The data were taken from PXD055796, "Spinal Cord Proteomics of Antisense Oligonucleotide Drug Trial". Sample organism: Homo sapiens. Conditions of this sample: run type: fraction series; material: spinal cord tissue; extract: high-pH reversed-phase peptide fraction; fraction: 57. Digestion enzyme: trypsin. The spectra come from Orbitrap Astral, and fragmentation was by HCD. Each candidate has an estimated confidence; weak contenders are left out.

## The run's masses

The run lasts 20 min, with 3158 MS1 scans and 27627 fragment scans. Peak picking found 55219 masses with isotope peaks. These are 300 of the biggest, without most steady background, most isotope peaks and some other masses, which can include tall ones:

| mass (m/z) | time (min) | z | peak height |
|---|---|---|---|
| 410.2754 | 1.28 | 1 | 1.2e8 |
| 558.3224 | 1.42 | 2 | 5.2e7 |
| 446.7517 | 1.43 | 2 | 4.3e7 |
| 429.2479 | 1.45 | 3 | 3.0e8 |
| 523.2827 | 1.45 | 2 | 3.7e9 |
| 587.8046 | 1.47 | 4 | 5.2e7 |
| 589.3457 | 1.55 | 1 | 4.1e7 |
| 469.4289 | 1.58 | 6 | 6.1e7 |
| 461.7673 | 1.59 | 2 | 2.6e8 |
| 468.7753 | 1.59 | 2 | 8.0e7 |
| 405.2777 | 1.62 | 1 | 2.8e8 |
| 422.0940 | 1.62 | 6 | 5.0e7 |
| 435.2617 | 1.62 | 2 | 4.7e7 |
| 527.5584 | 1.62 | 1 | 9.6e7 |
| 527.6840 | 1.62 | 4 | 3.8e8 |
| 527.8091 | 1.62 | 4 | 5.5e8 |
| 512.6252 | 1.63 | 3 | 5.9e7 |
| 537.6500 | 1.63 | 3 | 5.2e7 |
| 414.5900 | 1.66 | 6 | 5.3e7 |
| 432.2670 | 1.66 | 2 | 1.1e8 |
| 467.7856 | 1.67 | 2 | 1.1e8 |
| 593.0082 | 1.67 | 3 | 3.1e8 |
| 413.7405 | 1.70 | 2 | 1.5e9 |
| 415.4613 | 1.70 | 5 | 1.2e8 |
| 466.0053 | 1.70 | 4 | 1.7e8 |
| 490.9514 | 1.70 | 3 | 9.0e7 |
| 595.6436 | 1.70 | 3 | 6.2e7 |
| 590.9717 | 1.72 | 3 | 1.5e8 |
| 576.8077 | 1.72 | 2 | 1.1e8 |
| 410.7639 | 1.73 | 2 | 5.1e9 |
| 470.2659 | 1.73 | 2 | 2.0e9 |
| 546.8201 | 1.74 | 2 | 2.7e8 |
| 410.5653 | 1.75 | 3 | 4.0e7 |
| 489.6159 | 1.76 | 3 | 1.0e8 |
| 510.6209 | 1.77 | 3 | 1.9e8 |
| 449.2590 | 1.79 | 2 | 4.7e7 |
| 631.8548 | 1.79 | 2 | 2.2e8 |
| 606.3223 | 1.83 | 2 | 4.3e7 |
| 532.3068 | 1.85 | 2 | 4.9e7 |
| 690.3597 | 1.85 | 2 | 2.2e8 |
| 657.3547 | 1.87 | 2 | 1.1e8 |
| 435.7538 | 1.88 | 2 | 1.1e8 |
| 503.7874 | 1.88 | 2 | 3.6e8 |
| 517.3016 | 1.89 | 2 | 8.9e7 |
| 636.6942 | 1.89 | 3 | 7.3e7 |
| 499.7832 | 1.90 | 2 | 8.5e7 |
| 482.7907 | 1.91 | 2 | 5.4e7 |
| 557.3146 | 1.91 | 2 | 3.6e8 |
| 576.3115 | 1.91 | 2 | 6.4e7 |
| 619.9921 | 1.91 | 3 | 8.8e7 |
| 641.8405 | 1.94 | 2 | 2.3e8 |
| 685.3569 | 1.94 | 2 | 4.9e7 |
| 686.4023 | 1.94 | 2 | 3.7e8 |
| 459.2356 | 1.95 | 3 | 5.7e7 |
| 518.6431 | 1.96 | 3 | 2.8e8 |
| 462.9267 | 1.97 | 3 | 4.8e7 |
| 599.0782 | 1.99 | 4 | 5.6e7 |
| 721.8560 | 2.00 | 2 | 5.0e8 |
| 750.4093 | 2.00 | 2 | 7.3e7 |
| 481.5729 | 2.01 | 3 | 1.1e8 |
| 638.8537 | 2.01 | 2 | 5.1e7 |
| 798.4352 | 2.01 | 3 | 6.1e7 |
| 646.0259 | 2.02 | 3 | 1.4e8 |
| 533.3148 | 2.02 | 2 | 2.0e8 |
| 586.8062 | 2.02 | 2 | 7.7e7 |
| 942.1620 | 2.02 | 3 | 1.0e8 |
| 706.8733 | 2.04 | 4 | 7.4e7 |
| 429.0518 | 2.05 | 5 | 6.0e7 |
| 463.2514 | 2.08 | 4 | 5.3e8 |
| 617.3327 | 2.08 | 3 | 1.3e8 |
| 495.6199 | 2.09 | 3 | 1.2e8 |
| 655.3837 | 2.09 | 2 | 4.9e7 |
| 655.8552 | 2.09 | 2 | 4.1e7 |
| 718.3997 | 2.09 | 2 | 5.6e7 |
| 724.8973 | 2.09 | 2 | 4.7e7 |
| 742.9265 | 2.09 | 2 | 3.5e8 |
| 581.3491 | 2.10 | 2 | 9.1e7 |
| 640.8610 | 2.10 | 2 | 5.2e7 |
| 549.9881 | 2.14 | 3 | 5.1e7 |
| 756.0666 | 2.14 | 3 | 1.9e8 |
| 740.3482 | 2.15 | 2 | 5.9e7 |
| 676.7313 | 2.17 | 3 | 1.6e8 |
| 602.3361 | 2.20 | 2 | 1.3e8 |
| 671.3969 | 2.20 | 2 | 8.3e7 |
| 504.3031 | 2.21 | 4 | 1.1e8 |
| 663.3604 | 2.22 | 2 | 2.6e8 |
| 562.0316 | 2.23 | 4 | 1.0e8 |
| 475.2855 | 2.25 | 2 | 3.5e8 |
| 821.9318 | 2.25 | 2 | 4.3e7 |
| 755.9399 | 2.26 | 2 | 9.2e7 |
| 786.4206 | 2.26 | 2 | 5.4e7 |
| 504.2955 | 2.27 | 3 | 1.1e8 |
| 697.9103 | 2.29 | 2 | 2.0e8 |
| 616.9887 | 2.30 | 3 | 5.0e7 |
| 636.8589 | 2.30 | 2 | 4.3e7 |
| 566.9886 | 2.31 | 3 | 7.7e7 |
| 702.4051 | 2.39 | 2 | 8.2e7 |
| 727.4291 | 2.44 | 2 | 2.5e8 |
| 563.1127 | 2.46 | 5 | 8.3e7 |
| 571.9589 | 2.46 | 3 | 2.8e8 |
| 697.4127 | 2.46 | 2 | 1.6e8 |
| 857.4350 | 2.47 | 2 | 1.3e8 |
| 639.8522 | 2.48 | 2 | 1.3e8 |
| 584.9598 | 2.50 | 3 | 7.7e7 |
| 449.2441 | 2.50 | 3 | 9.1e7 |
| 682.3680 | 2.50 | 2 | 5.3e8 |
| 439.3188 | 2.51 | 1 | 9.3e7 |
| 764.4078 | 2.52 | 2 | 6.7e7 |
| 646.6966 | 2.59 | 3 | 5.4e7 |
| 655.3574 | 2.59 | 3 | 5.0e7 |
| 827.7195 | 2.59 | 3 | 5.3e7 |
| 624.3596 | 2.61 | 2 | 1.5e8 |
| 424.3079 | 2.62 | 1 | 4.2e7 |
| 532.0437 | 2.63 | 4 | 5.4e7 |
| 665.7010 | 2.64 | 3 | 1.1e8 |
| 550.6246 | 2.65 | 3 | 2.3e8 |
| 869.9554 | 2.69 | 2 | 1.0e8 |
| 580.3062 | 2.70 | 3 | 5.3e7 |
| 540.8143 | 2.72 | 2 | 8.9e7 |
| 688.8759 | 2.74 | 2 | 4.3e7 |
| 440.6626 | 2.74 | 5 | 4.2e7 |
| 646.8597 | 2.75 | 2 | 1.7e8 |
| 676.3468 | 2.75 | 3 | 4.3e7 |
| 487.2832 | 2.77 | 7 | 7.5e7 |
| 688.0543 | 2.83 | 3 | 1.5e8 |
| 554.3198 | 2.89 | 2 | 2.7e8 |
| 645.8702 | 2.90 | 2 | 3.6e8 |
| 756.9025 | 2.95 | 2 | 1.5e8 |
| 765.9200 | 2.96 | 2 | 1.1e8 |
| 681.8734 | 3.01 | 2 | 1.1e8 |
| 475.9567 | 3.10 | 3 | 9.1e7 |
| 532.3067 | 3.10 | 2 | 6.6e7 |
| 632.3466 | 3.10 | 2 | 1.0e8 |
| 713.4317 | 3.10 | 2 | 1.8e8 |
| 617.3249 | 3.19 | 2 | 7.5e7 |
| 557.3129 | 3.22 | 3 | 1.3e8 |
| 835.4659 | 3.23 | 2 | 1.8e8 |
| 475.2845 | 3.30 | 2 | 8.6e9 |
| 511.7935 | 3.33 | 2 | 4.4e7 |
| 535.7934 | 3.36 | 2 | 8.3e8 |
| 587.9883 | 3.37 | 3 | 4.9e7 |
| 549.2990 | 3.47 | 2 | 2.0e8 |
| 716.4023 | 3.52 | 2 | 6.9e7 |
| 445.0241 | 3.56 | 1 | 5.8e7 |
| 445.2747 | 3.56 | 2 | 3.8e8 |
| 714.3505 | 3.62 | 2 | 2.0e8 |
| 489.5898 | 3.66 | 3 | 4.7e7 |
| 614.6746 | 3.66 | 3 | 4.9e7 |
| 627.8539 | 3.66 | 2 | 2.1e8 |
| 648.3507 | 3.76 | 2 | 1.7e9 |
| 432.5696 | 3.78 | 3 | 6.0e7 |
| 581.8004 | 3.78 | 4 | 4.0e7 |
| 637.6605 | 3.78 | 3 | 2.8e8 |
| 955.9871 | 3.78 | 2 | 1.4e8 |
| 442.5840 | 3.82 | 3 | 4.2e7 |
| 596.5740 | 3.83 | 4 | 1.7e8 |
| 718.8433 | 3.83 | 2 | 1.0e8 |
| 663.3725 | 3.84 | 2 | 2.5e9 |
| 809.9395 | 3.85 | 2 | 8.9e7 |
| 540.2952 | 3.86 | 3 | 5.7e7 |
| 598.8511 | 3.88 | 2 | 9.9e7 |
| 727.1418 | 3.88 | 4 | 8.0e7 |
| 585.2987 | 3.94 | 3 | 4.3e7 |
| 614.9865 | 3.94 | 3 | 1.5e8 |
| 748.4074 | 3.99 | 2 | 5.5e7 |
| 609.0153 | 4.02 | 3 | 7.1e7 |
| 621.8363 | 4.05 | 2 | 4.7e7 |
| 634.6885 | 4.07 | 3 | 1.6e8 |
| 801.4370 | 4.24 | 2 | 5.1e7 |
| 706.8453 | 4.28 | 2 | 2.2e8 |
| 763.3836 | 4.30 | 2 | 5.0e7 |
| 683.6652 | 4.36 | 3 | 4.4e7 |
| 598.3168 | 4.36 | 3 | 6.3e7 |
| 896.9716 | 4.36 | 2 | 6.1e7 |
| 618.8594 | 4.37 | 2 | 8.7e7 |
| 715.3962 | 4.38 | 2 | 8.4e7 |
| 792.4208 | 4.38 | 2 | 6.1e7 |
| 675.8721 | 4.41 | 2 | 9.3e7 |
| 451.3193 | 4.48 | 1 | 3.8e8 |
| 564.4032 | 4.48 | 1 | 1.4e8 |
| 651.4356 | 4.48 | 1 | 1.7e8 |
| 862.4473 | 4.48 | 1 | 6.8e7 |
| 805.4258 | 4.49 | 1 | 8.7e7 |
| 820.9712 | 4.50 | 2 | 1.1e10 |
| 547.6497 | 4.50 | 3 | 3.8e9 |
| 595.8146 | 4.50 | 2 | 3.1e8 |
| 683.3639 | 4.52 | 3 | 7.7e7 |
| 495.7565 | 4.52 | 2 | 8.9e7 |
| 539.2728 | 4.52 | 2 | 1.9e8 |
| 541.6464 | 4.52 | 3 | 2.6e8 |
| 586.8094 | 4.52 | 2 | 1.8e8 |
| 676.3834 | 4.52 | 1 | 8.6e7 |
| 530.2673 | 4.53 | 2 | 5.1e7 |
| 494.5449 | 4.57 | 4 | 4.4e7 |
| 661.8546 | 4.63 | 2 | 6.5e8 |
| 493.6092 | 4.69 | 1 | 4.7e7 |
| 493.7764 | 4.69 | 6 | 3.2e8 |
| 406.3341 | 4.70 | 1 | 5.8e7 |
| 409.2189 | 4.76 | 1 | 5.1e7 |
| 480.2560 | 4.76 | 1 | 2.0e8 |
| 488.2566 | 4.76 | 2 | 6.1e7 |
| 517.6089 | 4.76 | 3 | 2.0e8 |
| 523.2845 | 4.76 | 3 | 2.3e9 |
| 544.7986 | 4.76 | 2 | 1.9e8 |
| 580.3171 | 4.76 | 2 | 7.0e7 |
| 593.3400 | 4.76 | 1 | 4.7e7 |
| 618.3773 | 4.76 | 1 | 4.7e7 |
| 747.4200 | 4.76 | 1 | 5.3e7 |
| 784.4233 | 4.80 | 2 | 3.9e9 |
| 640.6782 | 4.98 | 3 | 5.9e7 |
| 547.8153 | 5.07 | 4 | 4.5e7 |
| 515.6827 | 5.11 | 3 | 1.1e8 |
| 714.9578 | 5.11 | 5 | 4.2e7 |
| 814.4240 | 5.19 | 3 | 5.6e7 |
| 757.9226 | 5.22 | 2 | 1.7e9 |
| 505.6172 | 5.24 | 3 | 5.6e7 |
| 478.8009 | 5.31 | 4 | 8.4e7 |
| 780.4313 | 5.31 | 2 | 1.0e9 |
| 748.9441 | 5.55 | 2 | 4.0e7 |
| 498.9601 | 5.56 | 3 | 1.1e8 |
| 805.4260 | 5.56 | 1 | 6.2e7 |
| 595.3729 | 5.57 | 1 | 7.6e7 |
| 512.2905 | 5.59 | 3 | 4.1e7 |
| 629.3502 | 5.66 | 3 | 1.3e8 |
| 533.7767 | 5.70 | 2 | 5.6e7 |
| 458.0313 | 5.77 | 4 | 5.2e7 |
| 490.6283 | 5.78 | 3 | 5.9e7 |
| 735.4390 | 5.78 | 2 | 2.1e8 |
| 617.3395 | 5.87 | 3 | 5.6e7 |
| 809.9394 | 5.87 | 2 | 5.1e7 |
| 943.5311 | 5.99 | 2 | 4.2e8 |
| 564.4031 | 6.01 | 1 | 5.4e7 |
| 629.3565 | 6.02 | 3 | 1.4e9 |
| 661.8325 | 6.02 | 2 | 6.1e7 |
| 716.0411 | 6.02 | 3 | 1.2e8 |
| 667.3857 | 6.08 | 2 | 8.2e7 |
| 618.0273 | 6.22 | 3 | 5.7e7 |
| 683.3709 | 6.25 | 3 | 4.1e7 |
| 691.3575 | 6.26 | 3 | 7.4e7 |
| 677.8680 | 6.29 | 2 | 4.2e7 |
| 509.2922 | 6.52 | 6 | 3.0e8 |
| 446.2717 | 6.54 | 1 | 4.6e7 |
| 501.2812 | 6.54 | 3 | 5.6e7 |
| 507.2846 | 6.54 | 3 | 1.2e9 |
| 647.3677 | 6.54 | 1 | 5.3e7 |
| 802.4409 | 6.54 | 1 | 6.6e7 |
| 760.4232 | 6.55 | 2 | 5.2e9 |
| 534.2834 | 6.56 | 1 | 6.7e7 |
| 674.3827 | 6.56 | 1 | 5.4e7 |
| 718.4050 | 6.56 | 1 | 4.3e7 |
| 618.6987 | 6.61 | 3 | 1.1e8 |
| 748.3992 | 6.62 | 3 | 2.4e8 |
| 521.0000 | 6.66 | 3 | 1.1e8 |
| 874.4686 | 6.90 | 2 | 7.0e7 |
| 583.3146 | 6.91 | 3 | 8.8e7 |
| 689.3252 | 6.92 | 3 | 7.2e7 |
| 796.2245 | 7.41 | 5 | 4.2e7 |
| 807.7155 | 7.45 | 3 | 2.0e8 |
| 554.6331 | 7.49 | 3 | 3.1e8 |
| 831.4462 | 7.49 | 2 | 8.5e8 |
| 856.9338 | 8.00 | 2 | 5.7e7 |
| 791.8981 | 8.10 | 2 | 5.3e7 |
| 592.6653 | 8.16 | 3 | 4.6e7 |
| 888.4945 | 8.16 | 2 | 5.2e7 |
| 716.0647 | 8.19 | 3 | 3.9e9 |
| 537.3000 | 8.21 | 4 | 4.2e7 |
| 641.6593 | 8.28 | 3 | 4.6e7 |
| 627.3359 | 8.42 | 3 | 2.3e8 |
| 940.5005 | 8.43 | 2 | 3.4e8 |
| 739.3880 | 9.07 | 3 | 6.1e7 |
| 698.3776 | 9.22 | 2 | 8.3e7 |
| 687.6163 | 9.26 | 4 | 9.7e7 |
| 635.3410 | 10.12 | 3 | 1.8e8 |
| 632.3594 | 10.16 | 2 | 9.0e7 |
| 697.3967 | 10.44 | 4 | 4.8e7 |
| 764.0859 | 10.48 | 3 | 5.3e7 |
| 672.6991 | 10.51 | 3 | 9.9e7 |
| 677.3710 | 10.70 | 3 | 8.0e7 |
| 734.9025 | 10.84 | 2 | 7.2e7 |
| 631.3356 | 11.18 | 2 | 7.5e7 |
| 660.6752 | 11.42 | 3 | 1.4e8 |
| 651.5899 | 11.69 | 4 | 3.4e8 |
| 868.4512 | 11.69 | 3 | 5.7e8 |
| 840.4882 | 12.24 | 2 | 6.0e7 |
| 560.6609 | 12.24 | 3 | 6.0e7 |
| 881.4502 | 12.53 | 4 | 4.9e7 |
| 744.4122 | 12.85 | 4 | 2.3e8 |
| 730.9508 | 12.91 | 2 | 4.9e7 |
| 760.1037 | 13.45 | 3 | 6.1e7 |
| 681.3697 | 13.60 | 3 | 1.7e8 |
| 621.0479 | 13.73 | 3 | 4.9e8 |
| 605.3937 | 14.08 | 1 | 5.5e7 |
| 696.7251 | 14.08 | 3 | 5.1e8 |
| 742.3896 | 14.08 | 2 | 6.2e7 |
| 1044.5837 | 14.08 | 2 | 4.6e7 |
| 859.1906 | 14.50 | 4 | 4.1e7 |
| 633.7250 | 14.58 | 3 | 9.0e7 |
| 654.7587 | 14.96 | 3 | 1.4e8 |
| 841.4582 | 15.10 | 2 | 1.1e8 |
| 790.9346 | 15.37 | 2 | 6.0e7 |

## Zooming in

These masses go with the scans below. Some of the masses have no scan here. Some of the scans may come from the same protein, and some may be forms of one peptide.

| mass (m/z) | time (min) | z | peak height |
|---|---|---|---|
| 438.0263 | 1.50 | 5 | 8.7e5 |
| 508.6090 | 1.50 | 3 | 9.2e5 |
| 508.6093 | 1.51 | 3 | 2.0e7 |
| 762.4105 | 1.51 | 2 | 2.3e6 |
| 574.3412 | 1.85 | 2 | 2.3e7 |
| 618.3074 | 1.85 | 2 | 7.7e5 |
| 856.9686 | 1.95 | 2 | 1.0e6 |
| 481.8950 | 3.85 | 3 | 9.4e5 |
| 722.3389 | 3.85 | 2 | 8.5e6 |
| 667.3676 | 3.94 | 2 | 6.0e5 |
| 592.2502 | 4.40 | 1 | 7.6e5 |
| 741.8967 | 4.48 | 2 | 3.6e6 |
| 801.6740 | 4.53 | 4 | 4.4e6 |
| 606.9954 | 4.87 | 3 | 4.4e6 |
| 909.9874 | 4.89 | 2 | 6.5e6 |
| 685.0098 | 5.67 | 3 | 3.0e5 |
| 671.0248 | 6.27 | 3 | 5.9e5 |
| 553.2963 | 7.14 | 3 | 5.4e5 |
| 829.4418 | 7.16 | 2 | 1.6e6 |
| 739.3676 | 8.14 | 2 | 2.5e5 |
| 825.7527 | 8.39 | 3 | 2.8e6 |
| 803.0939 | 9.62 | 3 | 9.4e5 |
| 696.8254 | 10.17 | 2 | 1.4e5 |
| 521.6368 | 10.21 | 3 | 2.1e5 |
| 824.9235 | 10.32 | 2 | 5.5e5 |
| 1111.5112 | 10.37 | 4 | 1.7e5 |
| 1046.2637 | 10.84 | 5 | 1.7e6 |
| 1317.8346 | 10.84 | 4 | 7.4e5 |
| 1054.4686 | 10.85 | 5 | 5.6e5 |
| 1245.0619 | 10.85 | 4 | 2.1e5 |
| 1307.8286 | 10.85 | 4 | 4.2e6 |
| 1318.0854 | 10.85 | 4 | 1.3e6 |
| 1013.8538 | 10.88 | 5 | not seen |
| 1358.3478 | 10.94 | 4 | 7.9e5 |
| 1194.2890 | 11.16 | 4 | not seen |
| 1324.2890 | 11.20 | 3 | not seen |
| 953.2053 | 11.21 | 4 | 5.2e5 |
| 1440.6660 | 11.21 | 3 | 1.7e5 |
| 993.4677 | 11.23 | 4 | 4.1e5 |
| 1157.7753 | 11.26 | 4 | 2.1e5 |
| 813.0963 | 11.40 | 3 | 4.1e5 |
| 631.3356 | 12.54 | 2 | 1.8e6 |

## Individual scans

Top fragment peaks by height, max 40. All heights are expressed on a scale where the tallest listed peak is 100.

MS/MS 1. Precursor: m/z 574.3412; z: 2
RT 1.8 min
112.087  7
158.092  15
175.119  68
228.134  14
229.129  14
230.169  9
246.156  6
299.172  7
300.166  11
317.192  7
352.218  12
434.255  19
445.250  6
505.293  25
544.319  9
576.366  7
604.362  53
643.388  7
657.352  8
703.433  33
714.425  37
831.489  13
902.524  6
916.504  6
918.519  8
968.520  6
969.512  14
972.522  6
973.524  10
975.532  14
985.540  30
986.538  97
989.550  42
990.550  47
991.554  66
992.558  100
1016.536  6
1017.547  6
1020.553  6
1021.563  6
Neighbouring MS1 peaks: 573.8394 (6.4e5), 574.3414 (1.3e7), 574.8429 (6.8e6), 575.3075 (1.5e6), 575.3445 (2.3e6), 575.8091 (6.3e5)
Peak assignments: 175.119 y1, 246.156 y2, 317.192 y3, 445.250 y4, 544.319 y5, 643.388 y6, 714.425 y7, 434.255 b1, 505.293 b2, 604.362 b3, 703.433 b4, 831.489 b5, 902.524 b6, 158.092 y1-NH3, 229.129 y2-NH3, 300.166 y3-NH3, 576.366 a3, 299.172 internal VQA, 112.087 Imm-R-NH3
Top candidate: [TMTpro]-EAVVQAAR, 99%

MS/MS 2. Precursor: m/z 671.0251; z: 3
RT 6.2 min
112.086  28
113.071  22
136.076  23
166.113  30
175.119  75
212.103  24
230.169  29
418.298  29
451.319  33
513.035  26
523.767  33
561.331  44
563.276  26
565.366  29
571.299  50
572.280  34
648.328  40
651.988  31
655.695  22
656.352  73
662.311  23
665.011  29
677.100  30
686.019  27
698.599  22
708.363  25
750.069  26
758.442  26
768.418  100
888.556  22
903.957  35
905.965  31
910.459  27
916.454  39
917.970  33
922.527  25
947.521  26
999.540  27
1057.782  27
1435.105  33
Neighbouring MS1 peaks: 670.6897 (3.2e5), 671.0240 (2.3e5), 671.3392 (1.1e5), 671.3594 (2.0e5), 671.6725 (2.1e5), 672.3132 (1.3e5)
Peak assignments: none made
Top candidate: unknown

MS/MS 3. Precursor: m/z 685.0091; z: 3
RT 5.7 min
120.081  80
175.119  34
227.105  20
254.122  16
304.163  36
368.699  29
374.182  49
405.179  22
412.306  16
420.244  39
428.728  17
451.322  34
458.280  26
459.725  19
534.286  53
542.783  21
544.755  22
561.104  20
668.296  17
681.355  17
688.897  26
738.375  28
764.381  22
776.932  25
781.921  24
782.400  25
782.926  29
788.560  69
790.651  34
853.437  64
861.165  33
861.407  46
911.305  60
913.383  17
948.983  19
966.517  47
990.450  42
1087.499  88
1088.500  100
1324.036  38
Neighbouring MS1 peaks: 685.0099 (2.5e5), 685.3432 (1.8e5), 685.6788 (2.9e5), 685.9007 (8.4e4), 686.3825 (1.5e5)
Peak assignments: 175.119 y1, 304.163 y2, 861.407 y8, 990.450 y9, 1087.499 y10, 420.244 b1, 534.286 b2, 681.355 b3, 782.400 b4, 853.437 b5, 966.517 b6, 764.381 b4-H2O, 120.081 Imm-F, 1088.500 y10 iso1
Top candidate: [TMTpro]-DNFTAIPEGTNGVEER, 99%

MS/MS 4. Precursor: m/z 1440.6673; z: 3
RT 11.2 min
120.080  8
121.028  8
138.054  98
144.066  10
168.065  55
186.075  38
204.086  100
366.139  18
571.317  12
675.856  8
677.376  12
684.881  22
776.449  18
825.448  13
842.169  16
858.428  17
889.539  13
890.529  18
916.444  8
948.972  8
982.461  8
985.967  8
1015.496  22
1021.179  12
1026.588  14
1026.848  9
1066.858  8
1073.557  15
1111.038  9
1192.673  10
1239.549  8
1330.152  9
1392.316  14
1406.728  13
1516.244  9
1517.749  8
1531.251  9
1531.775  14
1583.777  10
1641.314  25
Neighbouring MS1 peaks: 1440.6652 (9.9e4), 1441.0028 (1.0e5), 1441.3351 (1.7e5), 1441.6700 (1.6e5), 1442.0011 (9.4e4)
Peak assignments: 825.448 y4, 1073.557 y6, 1330.152 y21++, 677.376 b4, 776.449 b5, 889.539 b6, 1026.588 b7, 684.881 b10++, 858.428 b13-H2O++, 138.054 ox HexNAc fragment, 144.066 ox HexNAc fragment, 168.065 ox HexNAc-2H2O, 186.075 ox HexNAc-H2O, 204.086 ox HexNAc, 366.139 ox HexHexNAc, 1026.848 Y0+++, 1641.314 Y1++, 120.080 Imm-F
Top candidate: [TMTpro]-DGSIVIHNLDYSDNGTFTC[Carbamidomethyl]DVK[TMTpro] plus an N-glycan near 1241 Da; its composition is open, 90%

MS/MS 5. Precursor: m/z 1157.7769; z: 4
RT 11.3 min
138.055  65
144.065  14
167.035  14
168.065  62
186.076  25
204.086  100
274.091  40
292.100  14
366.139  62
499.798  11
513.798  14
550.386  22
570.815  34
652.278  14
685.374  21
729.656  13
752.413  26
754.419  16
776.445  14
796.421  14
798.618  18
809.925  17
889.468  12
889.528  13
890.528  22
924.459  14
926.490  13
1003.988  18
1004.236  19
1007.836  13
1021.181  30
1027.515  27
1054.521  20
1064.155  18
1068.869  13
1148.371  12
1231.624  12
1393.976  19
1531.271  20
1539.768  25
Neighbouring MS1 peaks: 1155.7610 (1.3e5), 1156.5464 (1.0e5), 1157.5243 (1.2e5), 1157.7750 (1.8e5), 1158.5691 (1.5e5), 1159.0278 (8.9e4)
Peak assignments: none made
Top candidate: no peptide assigned

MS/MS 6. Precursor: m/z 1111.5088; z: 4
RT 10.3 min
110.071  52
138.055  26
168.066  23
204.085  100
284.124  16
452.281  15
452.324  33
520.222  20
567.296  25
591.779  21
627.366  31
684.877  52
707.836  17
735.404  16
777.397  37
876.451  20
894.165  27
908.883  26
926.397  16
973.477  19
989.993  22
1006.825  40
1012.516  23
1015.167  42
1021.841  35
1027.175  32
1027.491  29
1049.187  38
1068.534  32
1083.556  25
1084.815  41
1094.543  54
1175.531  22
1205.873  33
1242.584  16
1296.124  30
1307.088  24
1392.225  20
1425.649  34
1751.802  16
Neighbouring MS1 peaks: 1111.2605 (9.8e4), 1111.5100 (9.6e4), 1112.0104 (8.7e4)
Peak assignments: none made
Top candidate: no peptide assigned

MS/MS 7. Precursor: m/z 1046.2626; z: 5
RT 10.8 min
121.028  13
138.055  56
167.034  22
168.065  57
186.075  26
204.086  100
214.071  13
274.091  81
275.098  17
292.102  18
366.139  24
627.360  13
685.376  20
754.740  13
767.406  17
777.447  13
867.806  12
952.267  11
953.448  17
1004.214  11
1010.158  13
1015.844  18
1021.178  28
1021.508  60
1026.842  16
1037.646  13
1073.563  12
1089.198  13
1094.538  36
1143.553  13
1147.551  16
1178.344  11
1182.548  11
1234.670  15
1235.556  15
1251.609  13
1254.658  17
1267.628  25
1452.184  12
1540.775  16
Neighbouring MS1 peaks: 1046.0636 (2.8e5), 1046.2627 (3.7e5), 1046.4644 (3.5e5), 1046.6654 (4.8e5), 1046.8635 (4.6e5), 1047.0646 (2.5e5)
Peak assignments: none made
Top candidate: unidentified

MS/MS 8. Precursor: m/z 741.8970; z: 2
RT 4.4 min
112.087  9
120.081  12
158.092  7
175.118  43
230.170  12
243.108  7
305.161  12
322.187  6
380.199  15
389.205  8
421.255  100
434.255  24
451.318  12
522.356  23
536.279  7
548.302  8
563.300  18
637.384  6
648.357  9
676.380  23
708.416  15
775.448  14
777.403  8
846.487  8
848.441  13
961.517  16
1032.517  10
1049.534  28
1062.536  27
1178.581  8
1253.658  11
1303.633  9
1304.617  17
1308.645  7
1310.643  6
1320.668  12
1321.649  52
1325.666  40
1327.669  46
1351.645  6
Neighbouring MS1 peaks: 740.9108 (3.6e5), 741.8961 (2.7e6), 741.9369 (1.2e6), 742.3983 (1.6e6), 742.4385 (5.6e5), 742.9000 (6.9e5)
Peak assignments: 175.118 y1, 322.187 y2, 421.255 y3, 536.279 y4, 1049.534 y9, 434.255 b1, 548.302 b2, 777.403 b4, 848.441 b5, 1062.536 b7, 158.092 y1-NH3, 305.161 y2-NH3, 1032.517 y9-NH3, 648.357 a3, 243.108 internal NQ, 112.087 Imm-R-NH3, 120.081 Imm-F
Top candidate: [TMTpro]-ENQTAVDVFR, 99%
Probably co-isolated: [TMTpro]-EELVADAK[TMTpro], 2+, precursor 741.94. Ions: 451.318 y1, 522.356 y2, 563.300 b2, 637.384 y3, 676.380 b3, 708.416 y4, 775.448 b4, 846.487 b5, 961.517 b6

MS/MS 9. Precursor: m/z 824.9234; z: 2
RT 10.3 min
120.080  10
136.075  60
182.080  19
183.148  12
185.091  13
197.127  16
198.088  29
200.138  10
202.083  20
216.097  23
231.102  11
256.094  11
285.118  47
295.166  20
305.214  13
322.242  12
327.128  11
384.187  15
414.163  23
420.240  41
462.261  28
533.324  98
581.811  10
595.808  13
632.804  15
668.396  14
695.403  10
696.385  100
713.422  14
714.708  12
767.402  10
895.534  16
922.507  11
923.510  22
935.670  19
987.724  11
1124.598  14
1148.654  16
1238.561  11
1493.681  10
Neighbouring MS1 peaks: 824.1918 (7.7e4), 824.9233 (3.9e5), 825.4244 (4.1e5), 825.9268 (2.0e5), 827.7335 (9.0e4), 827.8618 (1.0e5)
Peak assignments: 182.080 y1, 295.166 y2, 420.240 b1, 533.324 b2, 696.385 b3, 923.510 b5, 668.396 a3, 198.088 internal NT-H2O, 202.083 internal SN, 216.097 internal NT, 136.075 Imm-Y, 305.214 whole tag
Top candidate: [TMTpro]-DLYQVSNTELY, 99%

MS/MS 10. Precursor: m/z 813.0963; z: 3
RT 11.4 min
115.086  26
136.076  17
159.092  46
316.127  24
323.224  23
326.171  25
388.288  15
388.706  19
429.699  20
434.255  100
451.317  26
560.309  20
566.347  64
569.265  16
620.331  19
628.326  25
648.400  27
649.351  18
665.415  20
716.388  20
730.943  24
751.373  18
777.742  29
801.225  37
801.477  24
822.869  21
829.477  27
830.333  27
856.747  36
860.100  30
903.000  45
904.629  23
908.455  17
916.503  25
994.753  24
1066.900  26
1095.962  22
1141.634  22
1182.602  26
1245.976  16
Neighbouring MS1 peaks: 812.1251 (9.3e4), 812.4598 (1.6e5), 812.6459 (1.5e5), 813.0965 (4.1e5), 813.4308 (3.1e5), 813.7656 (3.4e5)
Peak assignments: 451.317 y1, 566.347 y2, 665.415 y3, 560.309 y7++, 434.255 b1, 716.388 b4, 829.477 b5, 916.503 b6, 801.477 a5, 326.171 internal PLD, 159.092 Imm-W
Top candidate: [TMTpro]-EPQGISWESPLDEVDK[TMTpro], 99%

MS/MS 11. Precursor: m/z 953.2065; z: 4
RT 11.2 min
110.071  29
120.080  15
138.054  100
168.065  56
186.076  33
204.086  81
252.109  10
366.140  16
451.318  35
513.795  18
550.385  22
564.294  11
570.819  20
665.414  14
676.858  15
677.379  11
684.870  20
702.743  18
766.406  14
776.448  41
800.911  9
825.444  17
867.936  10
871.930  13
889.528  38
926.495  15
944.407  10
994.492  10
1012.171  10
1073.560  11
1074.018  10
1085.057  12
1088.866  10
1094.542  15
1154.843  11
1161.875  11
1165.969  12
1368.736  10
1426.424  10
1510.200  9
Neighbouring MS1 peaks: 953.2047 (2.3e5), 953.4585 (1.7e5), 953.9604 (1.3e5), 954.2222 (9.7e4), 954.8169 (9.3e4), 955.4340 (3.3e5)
Peak assignments: 451.318 y1, 550.385 y2, 665.414 y3, 825.444 y4, 926.495 y5, 1073.560 y6, 564.294 b3, 677.379 b4, 776.448 b5, 889.528 b6, 513.795 b7++, 570.819 b8++, 1368.736 b10, 684.870 b10++, 766.406 b11++, 800.911 b12-H2O++, 994.492 b16-H2O++, 138.054 ox HexNAc fragment, 168.065 ox HexNAc-2H2O, 186.076 ox HexNAc-H2O, 204.086 ox HexNAc, 366.140 ox HexHexNAc, 871.930 Y2++++, 1094.542 Y1+++, 252.109 internal HN, 110.071 Imm-H, 120.080 Imm-F
Top candidate: [TMTpro]-DGSIVIHNLDYSDN[Glycan:HexNAc2Hex2]GTFTC[Carbamidomethyl]DVK[TMTpro] at M+1, 90%

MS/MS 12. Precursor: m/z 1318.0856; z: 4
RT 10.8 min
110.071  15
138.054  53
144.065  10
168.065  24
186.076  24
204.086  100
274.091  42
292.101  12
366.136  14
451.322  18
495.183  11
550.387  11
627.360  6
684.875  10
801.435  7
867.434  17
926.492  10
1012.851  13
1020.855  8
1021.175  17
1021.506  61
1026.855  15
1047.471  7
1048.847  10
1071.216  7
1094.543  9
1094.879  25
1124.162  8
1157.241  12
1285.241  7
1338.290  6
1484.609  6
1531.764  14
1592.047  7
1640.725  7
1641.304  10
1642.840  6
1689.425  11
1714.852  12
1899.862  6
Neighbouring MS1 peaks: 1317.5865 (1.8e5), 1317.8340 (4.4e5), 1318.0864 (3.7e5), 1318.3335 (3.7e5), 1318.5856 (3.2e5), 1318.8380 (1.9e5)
Peak assignments: 451.322 y1, 550.387 y2, 926.492 y5, 627.360 b9++, 684.875 b10++, 867.434 b13++, 138.054 ox HexNAc fragment, 144.065 ox HexNAc fragment, 168.065 ox HexNAc-2H2O, 186.076 ox HexNAc-H2O, 204.086 ox HexNAc, 366.136 ox HexHexNAc, 1026.855 Y0+++, 1094.543 Y1+++, 1641.304 Y1++, 110.071 Imm-H, 1094.879 Y1+++ iso1
Top candidate: [TMTpro]-DGSIVIHNLDYSDNGTFTC[Carbamidomethyl]DVK[TMTpro], glycosylated (about 2191 Da of glycan, composition uncertain), 90%

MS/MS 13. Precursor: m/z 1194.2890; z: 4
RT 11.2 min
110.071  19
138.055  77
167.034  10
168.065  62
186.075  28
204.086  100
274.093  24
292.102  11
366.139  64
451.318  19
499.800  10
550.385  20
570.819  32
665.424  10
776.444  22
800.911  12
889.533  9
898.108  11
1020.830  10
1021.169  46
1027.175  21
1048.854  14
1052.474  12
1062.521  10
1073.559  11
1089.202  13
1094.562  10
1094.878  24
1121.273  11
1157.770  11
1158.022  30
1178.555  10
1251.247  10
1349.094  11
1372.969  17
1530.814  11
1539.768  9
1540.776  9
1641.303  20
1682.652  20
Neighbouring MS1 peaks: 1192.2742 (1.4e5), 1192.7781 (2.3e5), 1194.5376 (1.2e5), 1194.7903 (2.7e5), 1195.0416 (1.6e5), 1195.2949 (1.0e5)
Peak assignments: 451.318 y1, 550.385 y2, 1073.559 y6, 776.444 b5, 889.533 b6, 570.819 b8++, 800.911 b12-H2O++, 138.055 ox HexNAc fragment, 168.065 ox HexNAc-2H2O, 186.075 ox HexNAc-H2O, 204.086 ox HexNAc, 366.139 ox HexHexNAc, 1539.768 Y0++, 1641.303 Y1++, 110.071 Imm-H
Top candidate: [TMTpro]-DGSIVIHNLDYSDNGTFTC[Carbamidomethyl]DVK[TMTpro] with an N-glycan of about 1696 Da, composition not settled, 90%

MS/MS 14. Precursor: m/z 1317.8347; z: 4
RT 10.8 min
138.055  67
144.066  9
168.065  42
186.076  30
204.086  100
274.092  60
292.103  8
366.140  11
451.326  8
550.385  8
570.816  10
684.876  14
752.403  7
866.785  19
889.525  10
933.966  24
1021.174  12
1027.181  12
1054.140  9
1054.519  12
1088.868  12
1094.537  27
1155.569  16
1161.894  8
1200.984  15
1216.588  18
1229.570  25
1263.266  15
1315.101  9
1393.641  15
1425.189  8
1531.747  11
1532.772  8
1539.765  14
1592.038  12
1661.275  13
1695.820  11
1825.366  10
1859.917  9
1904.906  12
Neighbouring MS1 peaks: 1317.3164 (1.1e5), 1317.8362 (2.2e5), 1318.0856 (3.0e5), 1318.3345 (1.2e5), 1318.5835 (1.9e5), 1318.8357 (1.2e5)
Peak assignments: 451.326 y1, 550.385 y2, 889.525 b6, 570.816 b8++, 684.876 b10++, 1904.906 b15, 138.055 ox HexNAc fragment, 144.066 ox HexNAc fragment, 168.065 ox HexNAc-2H2O, 186.076 ox HexNAc-H2O, 204.086 ox HexNAc, 274.092 ox NeuAc-H2O, 292.103 ox NeuAc, 366.140 ox HexHexNAc, 1094.537 Y1+++, 1539.765 Y0++
Top candidate: [TMTpro]-DGSIVIHNLDYSDNGTFTC[Carbamidomethyl]DVK[TMTpro], glycosylated (about 2190 Da of glycan, composition uncertain), 90%

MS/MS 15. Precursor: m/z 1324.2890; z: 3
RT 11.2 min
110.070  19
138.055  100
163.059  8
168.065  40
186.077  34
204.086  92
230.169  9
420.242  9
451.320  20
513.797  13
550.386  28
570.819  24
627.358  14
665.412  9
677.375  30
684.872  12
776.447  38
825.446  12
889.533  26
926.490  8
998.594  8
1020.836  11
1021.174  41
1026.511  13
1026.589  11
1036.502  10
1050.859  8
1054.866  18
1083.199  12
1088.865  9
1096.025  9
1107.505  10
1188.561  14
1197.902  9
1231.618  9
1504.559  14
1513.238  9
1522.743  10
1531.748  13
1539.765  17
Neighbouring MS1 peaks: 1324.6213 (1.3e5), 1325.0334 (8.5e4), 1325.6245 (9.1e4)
Peak assignments: none made
Top candidate: unknown

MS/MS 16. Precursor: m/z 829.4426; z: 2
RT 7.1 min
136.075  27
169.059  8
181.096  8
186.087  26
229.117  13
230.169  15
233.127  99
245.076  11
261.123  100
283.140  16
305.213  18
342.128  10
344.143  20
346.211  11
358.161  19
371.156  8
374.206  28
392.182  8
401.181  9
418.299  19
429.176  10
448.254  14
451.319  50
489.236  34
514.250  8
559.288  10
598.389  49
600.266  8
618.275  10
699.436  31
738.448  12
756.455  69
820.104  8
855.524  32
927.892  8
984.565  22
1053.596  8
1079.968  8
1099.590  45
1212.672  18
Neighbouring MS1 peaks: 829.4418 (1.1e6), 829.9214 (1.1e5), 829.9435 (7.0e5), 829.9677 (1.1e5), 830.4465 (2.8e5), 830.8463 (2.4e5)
Peak assignments: 451.319 y1, 598.389 y2, 699.436 y3, 756.455 y4, 855.524 y5, 984.565 y6, 1099.590 y7, 1212.672 y8, 186.087 b2, 283.140 b3, 559.288 b5, 738.448 y4-H2O, 169.059 b2-NH3, 429.176 b4-NH3, 229.117 internal ID, 233.127 internal PY-CO, 245.076 internal DE, 261.123 internal PY, 344.143 internal DEV, 358.161 internal IDE, 374.206 internal PYI, 392.182 internal YID, 489.236 internal PYID, 618.275 internal PYIDE, 136.075 Imm-Y, 305.213 whole tag
Top candidate: GQPYIDEVGTFK[TMTpro], 99%

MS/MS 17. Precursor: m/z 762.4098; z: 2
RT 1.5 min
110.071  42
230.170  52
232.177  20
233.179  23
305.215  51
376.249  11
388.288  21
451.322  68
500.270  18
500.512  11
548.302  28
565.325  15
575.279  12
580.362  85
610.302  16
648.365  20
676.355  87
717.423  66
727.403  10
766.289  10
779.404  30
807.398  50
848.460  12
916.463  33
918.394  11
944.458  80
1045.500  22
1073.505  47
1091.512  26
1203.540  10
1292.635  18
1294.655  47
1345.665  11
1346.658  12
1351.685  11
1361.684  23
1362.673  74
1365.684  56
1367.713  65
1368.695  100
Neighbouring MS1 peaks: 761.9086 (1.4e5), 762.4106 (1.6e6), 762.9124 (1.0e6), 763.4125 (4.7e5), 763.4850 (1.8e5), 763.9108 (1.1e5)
Peak assignments: 451.322 y1, 580.362 y2, 717.423 y3, 848.460 y4, 548.302 b3, 676.355 b4, 807.398 b5, 944.458 b6, 1073.505 b7, 648.365 a4, 779.404 a5, 916.463 a6, 1045.500 a7, 110.071 Imm-H, 305.215 whole tag
Top candidate: [TMTpro]-GGEQMHEK[TMTpro], 99%

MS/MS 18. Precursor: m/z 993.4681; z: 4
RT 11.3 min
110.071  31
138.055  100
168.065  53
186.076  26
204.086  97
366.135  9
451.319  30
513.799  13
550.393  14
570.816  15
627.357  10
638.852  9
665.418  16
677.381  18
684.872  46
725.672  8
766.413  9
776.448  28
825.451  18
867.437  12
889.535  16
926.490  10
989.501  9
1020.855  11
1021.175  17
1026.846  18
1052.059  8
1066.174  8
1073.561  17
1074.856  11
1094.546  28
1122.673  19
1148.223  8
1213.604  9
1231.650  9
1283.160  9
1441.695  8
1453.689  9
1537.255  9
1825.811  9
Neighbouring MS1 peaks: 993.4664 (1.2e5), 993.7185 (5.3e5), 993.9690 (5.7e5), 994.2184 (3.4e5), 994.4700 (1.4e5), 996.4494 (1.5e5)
Peak assignments: 451.319 y1, 550.393 y2, 665.418 y3, 825.451 y4, 926.490 y5, 1073.561 y6, 1231.650 y8, 1825.811 y13, 677.381 b4, 776.448 b5, 889.535 b6, 513.799 b7++, 570.816 b8++, 627.357 b9++, 684.872 b10++, 766.413 b11++, 867.437 b13++, 1213.604 y8-H2O, 138.055 ox HexNAc fragment, 168.065 ox HexNAc-2H2O, 186.076 ox HexNAc-H2O, 204.086 ox HexNAc, 366.135 ox HexHexNAc, 1026.846 Y0+++, 1094.546 Y1+++, 110.071 Imm-H
Top candidate: [TMTpro]-DGSIVIHNLDYSDN[Glycan:HexNAc2Hex3]GTFTC[Carbamidomethyl]DVK[TMTpro], 90%

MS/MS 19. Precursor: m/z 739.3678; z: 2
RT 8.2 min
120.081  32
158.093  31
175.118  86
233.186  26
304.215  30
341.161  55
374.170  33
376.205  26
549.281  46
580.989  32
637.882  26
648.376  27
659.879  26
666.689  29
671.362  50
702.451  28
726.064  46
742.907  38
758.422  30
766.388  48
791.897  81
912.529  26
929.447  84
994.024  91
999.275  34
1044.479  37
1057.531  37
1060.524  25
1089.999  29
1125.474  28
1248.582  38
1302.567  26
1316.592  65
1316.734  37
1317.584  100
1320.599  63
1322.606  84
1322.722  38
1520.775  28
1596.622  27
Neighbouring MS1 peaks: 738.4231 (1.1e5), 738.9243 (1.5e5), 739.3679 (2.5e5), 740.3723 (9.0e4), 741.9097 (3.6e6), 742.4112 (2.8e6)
Peak assignments: 175.118 y1, 766.388 y6, 929.447 y7, 1044.479 y8, 549.281 b2, 158.093 y1-NH3, 374.170 internal FPE, 120.081 Imm-F
Top candidate: [TMTpro]-EDYFPEFAR, 99%

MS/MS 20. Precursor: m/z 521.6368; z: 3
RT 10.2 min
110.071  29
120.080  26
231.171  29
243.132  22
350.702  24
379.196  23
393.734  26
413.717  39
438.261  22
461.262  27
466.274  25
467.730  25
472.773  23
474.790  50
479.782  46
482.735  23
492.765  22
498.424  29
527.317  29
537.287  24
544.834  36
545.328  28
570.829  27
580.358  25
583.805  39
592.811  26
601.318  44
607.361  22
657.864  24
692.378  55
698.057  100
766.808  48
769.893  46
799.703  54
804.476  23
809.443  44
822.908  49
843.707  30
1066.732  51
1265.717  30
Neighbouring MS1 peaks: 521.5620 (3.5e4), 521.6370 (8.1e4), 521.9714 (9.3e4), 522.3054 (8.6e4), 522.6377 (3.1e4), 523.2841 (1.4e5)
Peak assignments: 231.171 y2, 804.476 b4, 438.261 b5++, 545.328 b7++, 393.734 b4-H2O++, 479.782 b6-H2O++, 657.864 b9-H2O++
Top candidate: EK[TMTpro]LEATINELV, 55%; or another sequence or form, 45%

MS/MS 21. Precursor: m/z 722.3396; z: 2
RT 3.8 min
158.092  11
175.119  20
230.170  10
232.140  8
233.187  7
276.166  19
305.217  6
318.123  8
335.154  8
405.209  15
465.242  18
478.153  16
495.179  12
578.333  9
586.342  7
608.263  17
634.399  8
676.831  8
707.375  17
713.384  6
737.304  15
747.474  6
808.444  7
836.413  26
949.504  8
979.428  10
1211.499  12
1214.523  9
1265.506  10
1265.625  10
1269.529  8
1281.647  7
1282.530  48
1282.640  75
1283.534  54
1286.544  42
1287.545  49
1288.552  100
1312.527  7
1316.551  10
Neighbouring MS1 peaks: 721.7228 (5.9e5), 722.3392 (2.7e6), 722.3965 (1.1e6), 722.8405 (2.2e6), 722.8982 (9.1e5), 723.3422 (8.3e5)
Peak assignments: 175.119 y1, 335.154 y2, 495.179 y3, 608.263 y4, 737.304 y5, 979.428 y7, 465.242 b1, 578.333 b2, 707.375 b3, 836.413 b4, 949.504 b5, 158.092 y1-NH3, 318.123 y2-NH3, 478.153 y3-NH3
Top candidate: [TMTpro]-C[Carbamidomethyl]LEELC[Carbamidomethyl]C[Carbamidomethyl]R, 99%

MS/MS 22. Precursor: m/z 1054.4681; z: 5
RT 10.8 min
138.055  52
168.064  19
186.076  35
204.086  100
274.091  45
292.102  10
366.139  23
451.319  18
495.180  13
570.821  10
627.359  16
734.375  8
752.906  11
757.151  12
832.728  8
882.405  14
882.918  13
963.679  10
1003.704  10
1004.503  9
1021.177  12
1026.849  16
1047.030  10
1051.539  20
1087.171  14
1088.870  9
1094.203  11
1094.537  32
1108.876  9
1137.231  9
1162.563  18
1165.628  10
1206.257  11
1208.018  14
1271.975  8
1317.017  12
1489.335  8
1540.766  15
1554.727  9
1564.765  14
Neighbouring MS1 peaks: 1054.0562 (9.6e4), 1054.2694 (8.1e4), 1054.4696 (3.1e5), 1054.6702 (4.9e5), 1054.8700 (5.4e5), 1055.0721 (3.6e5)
Peak assignments: none made
Top candidate: unknown

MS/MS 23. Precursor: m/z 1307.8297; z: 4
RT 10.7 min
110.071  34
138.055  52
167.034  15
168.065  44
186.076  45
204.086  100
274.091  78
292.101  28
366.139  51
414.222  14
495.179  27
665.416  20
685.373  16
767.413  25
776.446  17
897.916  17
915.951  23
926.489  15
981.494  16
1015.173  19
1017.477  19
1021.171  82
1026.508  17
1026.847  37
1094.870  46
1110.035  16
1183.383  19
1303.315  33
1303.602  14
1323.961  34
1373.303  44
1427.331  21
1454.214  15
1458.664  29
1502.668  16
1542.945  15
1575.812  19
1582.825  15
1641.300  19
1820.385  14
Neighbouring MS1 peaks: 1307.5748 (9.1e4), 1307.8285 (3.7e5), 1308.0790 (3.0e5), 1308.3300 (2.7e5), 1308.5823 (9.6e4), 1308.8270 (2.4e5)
Peak assignments: none made
Top candidate: unassigned

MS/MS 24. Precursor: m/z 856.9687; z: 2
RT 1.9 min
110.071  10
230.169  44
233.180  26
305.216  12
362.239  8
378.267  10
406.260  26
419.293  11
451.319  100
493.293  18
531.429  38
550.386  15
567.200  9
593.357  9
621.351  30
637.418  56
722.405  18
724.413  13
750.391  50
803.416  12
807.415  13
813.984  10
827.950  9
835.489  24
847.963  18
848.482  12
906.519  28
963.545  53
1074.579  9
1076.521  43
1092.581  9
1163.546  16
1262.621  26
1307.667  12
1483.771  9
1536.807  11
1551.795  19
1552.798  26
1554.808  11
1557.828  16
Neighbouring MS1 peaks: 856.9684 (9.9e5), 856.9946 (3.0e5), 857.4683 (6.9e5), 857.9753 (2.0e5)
Peak assignments: 451.319 y1, 550.386 y2, 637.418 y3, 906.519 y6, 963.545 y7, 1092.581 y8, 1307.667 y10, 406.260 b1, 493.293 b2, 621.351 b3, 750.391 b4, 807.415 b5, 1076.521 b8, 1163.546 b9, 1262.621 b10, 1074.579 y8-H2O, 378.267 a1, 593.357 a3, 847.963 precursor-H2O++, 305.216 whole tag
Top candidate: [TMTpro]-TSQEGPGDSVK[TMTpro], 99%

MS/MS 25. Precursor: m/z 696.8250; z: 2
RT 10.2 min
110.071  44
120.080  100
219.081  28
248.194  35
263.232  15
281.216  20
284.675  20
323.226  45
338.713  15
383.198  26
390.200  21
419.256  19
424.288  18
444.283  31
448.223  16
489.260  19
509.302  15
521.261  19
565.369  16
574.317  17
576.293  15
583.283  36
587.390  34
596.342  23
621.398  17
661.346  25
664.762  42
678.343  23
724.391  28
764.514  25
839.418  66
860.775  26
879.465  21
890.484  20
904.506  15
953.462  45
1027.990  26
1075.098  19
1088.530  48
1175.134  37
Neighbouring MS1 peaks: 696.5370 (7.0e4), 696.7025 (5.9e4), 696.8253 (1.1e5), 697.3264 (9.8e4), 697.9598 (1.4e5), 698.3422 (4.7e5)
Peak assignments: 509.302 b2, 596.342 b3, 724.391 b4, 839.418 b5, 424.288 a1, 120.080 Imm-F
Top candidate: [TMTpro]-FGSQDMADFA, 35%; or another sequence or form, 65%

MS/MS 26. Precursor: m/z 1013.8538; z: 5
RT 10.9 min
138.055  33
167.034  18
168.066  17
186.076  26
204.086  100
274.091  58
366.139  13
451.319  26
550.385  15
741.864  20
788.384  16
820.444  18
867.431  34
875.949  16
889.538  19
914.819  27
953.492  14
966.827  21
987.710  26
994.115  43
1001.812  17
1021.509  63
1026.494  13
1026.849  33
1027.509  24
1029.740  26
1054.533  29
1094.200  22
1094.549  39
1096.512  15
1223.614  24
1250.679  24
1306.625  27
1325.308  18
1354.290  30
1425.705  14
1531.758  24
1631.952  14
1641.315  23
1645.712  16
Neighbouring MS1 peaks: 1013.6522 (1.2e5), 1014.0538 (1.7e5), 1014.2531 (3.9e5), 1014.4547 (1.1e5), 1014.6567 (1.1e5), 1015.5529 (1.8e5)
Peak assignments: none made
Top candidate: no confident match

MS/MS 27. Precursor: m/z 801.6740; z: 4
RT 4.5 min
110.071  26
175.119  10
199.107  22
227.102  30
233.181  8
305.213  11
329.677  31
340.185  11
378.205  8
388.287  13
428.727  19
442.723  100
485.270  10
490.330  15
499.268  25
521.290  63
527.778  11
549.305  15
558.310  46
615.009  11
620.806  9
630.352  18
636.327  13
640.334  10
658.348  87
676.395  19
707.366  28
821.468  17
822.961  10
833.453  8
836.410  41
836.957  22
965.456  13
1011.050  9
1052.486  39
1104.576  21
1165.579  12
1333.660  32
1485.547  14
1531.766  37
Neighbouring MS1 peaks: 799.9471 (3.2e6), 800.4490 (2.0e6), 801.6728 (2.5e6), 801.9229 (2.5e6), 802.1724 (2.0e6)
Peak assignments: 175.119 y1, 549.305 y5, 636.327 y6, 707.366 y7, 836.410 y8, 965.456 y9, 1052.486 y10, 1165.579 y11, 1333.660 y13, 1531.766 y15, 1011.050 y17++, 521.290 b2, 658.348 b3, 329.677 b3++, 378.205 b4++, 442.723 b5++, 499.268 b6++, 527.778 b7++, 620.806 b9++, 836.957 b10++, 558.310 b10+++, 640.334 b3-H2O, 630.352 a3, 199.107 internal PT, 227.102 internal PE, 340.185 internal PEI, 490.330 internal GK[TMTpro], 676.395 internal GEGK[TMTpro], 110.071 Imm-H, 305.213 whole tag
Top candidate: [TMTpro]-TDHPEIGEGK[TMTpro]PTPALSEEASSSSIR, 99%

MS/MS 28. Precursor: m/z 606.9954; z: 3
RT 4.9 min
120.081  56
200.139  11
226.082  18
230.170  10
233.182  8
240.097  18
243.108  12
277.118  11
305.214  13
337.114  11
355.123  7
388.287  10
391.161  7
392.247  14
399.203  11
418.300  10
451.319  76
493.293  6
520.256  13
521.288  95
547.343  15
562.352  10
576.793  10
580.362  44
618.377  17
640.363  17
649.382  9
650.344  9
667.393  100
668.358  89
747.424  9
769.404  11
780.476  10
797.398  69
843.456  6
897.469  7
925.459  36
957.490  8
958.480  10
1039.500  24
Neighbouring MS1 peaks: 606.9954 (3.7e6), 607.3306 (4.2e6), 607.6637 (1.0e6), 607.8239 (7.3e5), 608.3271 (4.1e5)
Peak assignments: 451.319 y1, 580.362 y2, 667.393 y3, 780.476 y4, 392.247 b1, 521.288 b2, 668.358 b3, 797.398 b4, 925.459 b5, 1039.500 b6, 562.352 y2-H2O, 649.382 y3-H2O, 650.344 b3-H2O, 493.293 a2, 640.363 a3, 769.404 a4, 243.108 internal QN, 277.118 internal EF, 120.081 Imm-F, 305.214 whole tag
Top candidate: [TMTpro]-SEFEQNLSEK[TMTpro], 99%

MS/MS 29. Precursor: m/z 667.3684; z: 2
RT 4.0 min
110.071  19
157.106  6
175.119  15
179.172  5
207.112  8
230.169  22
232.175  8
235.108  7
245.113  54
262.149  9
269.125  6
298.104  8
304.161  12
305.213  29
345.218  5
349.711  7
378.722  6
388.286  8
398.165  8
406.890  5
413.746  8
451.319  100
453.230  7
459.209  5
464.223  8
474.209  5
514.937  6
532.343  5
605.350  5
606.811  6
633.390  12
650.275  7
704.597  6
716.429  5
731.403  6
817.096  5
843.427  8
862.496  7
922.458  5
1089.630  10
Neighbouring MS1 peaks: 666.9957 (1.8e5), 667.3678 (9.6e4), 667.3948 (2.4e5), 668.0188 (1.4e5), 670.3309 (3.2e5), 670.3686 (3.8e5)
Peak assignments: 245.113 y2, 532.343 b3, 633.390 b4, 862.496 b6, 1089.630 b8, 716.429 b5-H2O, 305.213 whole tag
Top candidate: [TMTpro]-GIGTTQVQPE, 65%; or another sequence or form, 35%

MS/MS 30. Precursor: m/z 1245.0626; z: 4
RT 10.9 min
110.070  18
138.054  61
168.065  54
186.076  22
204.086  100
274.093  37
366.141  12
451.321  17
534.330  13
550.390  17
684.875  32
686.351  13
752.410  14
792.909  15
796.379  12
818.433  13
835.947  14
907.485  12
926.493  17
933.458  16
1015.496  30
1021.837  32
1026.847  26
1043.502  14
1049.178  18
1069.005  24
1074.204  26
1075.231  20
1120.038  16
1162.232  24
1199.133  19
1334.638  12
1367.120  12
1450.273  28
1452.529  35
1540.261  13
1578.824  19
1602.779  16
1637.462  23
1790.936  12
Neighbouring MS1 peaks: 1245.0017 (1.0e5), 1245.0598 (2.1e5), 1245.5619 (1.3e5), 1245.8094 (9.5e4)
Peak assignments: none made
Top candidate: none found

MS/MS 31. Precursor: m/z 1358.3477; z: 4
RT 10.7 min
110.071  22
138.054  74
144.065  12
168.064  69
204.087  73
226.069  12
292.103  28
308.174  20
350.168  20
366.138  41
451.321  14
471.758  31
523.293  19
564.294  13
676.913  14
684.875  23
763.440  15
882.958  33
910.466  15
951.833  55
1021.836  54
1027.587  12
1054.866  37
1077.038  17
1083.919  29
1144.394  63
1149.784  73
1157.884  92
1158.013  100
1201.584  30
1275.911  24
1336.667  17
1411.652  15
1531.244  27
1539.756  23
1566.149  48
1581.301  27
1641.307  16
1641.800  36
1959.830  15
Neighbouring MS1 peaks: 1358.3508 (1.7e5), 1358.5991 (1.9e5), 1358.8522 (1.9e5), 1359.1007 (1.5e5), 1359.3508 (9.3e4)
Peak assignments: 451.321 y1, 1201.584 y18++, 564.294 b3, 684.875 b10++, 138.054 ox HexNAc fragment, 144.065 ox HexNAc fragment, 168.064 ox HexNAc-2H2O, 204.087 ox HexNAc, 292.103 ox NeuAc, 366.138 ox HexHexNAc, 1539.756 Y0++, 1641.307 Y1++, 350.168 internal TFT, 110.071 Imm-H, 1641.800 Y1++ iso1
Top candidate: [TMTpro]-DGSIVIHNLDYSDNGTFTC[Carbamidomethyl]DVK[TMTpro] with an N-glycan of about 2352 Da, composition not settled, 90%

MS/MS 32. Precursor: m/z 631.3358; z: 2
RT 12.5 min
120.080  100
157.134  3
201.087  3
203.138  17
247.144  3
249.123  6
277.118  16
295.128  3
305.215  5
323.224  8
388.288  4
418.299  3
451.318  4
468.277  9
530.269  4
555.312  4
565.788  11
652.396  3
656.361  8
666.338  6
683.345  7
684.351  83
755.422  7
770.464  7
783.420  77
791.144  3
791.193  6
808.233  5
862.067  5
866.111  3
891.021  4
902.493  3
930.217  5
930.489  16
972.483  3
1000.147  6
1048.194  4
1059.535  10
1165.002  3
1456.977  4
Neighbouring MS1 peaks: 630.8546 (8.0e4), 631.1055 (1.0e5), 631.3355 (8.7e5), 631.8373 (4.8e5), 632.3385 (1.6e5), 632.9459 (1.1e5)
Peak assignments: 203.138 y2, 468.277 b1, 555.312 b2, 684.351 b3, 783.420 b4, 930.489 b5, 1059.535 b6, 666.338 b3-H2O, 656.361 a3, 755.422 a4, 902.493 a5, 201.087 internal EA, 247.144 internal VF, 249.123 internal FE-CO, 277.118 internal FE, 120.080 Imm-F, 305.215 whole tag
Top candidate: [TMTpro]-YSEVFEAI, 99%

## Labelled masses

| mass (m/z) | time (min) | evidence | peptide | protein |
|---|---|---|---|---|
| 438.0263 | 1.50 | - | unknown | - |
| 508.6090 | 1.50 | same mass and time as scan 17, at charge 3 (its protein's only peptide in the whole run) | [TMTpro]-GGEQMHEK[TMTpro] | APLNR (rests on one peptide) |
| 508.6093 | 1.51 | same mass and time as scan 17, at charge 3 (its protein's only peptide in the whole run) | [TMTpro]-GGEQMHEK[TMTpro] | APLNR (rests on one peptide) |
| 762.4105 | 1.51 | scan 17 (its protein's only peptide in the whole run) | [TMTpro]-GGEQMHEK[TMTpro] | APLNR (rests on one peptide) |
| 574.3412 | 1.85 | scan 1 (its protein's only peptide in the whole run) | [TMTpro]-EAVVQAAR | CTNNA3 (rests on one peptide) |
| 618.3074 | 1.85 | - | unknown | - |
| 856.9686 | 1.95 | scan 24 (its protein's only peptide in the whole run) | [TMTpro]-TSQEGPGDSVK[TMTpro] | KLC4 (rests on one peptide) |
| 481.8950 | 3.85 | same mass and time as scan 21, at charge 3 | [TMTpro]-C[Carbamidomethyl]LEELC[Carbamidomethyl]C[Carbamidomethyl]R | P2RX7 |
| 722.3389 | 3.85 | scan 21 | [TMTpro]-C[Carbamidomethyl]LEELC[Carbamidomethyl]C[Carbamidomethyl]R | P2RX7 |
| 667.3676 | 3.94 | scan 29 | [TMTpro]-GIGTTQVQPE (uncertain) | IMMT, if the peptide is right |
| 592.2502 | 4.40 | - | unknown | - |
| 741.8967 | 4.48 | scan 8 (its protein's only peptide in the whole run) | [TMTpro]-ENQTAVDVFR | RHEB (rests on one peptide) |
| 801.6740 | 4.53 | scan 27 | [TMTpro]-TDHPEIGEGK[TMTpro]PTPALSEEASSSSIR | IMMT |
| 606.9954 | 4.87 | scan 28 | [TMTpro]-SEFEQNLSEK[TMTpro] | IMMT |
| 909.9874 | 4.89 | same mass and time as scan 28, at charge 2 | [TMTpro]-SEFEQNLSEK[TMTpro] | IMMT |
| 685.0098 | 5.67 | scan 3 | [TMTpro]-DNFTAIPEGTNGVEER | DPYSL3 |
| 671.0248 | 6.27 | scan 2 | unknown | - |
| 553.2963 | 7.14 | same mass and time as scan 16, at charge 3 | GQPYIDEVGTFK[TMTpro] | MPZ |
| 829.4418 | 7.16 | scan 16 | GQPYIDEVGTFK[TMTpro] | MPZ |
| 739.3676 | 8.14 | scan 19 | [TMTpro]-EDYFPEFAR | GNAS |
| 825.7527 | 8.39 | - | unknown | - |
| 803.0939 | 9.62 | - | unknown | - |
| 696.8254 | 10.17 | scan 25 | [TMTpro]-FGSQDMADFA (only a guess) | P2RX7, if the peptide is right |
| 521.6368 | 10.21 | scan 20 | EK[TMTpro]LEATINELV (uncertain) | TXN, if the peptide is right |
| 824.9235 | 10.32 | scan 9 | [TMTpro]-DLYQVSNTELY | DPYSL3 |
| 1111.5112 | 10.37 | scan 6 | unknown | - |
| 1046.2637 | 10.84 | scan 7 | unknown | - |
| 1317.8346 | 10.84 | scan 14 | [TMTpro]-DGSIVIHNLDYSDNGTFTC[Carbamidomethyl]DVK[TMTpro] plus an N-glycan near 2190 Da; its composition is open | MPZ |
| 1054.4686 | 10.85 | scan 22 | unknown | - |
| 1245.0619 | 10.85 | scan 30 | unknown | - |
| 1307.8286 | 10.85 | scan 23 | unknown | - |
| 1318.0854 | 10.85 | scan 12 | [TMTpro]-DGSIVIHNLDYSDNGTFTC[Carbamidomethyl]DVK[TMTpro] carrying about 2191 Da of N-glycan of unsettled composition | MPZ |
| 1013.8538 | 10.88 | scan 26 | unknown | - |
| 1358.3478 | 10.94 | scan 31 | [TMTpro]-DGSIVIHNLDYSDNGTFTC[Carbamidomethyl]DVK[TMTpro] carrying about 2352 Da of N-glycan of unsettled composition | MPZ |
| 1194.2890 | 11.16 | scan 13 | [TMTpro]-DGSIVIHNLDYSDNGTFTC[Carbamidomethyl]DVK[TMTpro] plus an N-glycan near 1696 Da; its composition is open | MPZ |
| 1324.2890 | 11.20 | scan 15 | unknown | - |
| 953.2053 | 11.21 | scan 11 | [TMTpro]-DGSIVIHNLDYSDN[Glycan:HexNAc2Hex2]GTFTC[Carbamidomethyl]DVK[TMTpro] at M+1 | MPZ |
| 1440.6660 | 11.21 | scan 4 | [TMTpro]-DGSIVIHNLDYSDNGTFTC[Carbamidomethyl]DVK[TMTpro] plus an N-glycan near 1241 Da; its composition is open | MPZ |
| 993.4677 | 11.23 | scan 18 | [TMTpro]-DGSIVIHNLDYSDN[Glycan:HexNAc2Hex3]GTFTC[Carbamidomethyl]DVK[TMTpro] | MPZ |
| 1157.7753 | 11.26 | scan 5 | unknown | - |
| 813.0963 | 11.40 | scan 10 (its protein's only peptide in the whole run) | [TMTpro]-EPQGISWESPLDEVDK[TMTpro] | PRKCQ (rests on one peptide) |
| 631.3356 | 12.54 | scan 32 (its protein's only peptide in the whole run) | [TMTpro]-YSEVFEAI | CSNK2A2 (or a close relative) (rests on one peptide) |

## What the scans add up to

- Scans 3 and 9: 2 peptides of Dihydropyrimidinase-related protein 3 (DPYSL3, Q14195). These scans cover residues 172-182 and 346-361 of its 570 residues.
- Scans 4, 11, 12, 13, 14, 16, 18 and 31: 2 peptides of Myelin protein P0 (MPZ, P25189). These scans cover residues 85-96 and 109-130 of its 248 residues.
- Scans 27 and 28: 2 peptides of MICOS complex subunit MIC60 (IMMT, Q16891). These scans cover residues 171-195 and 507-516 of its 758 residues. Scan 29 may belong here too.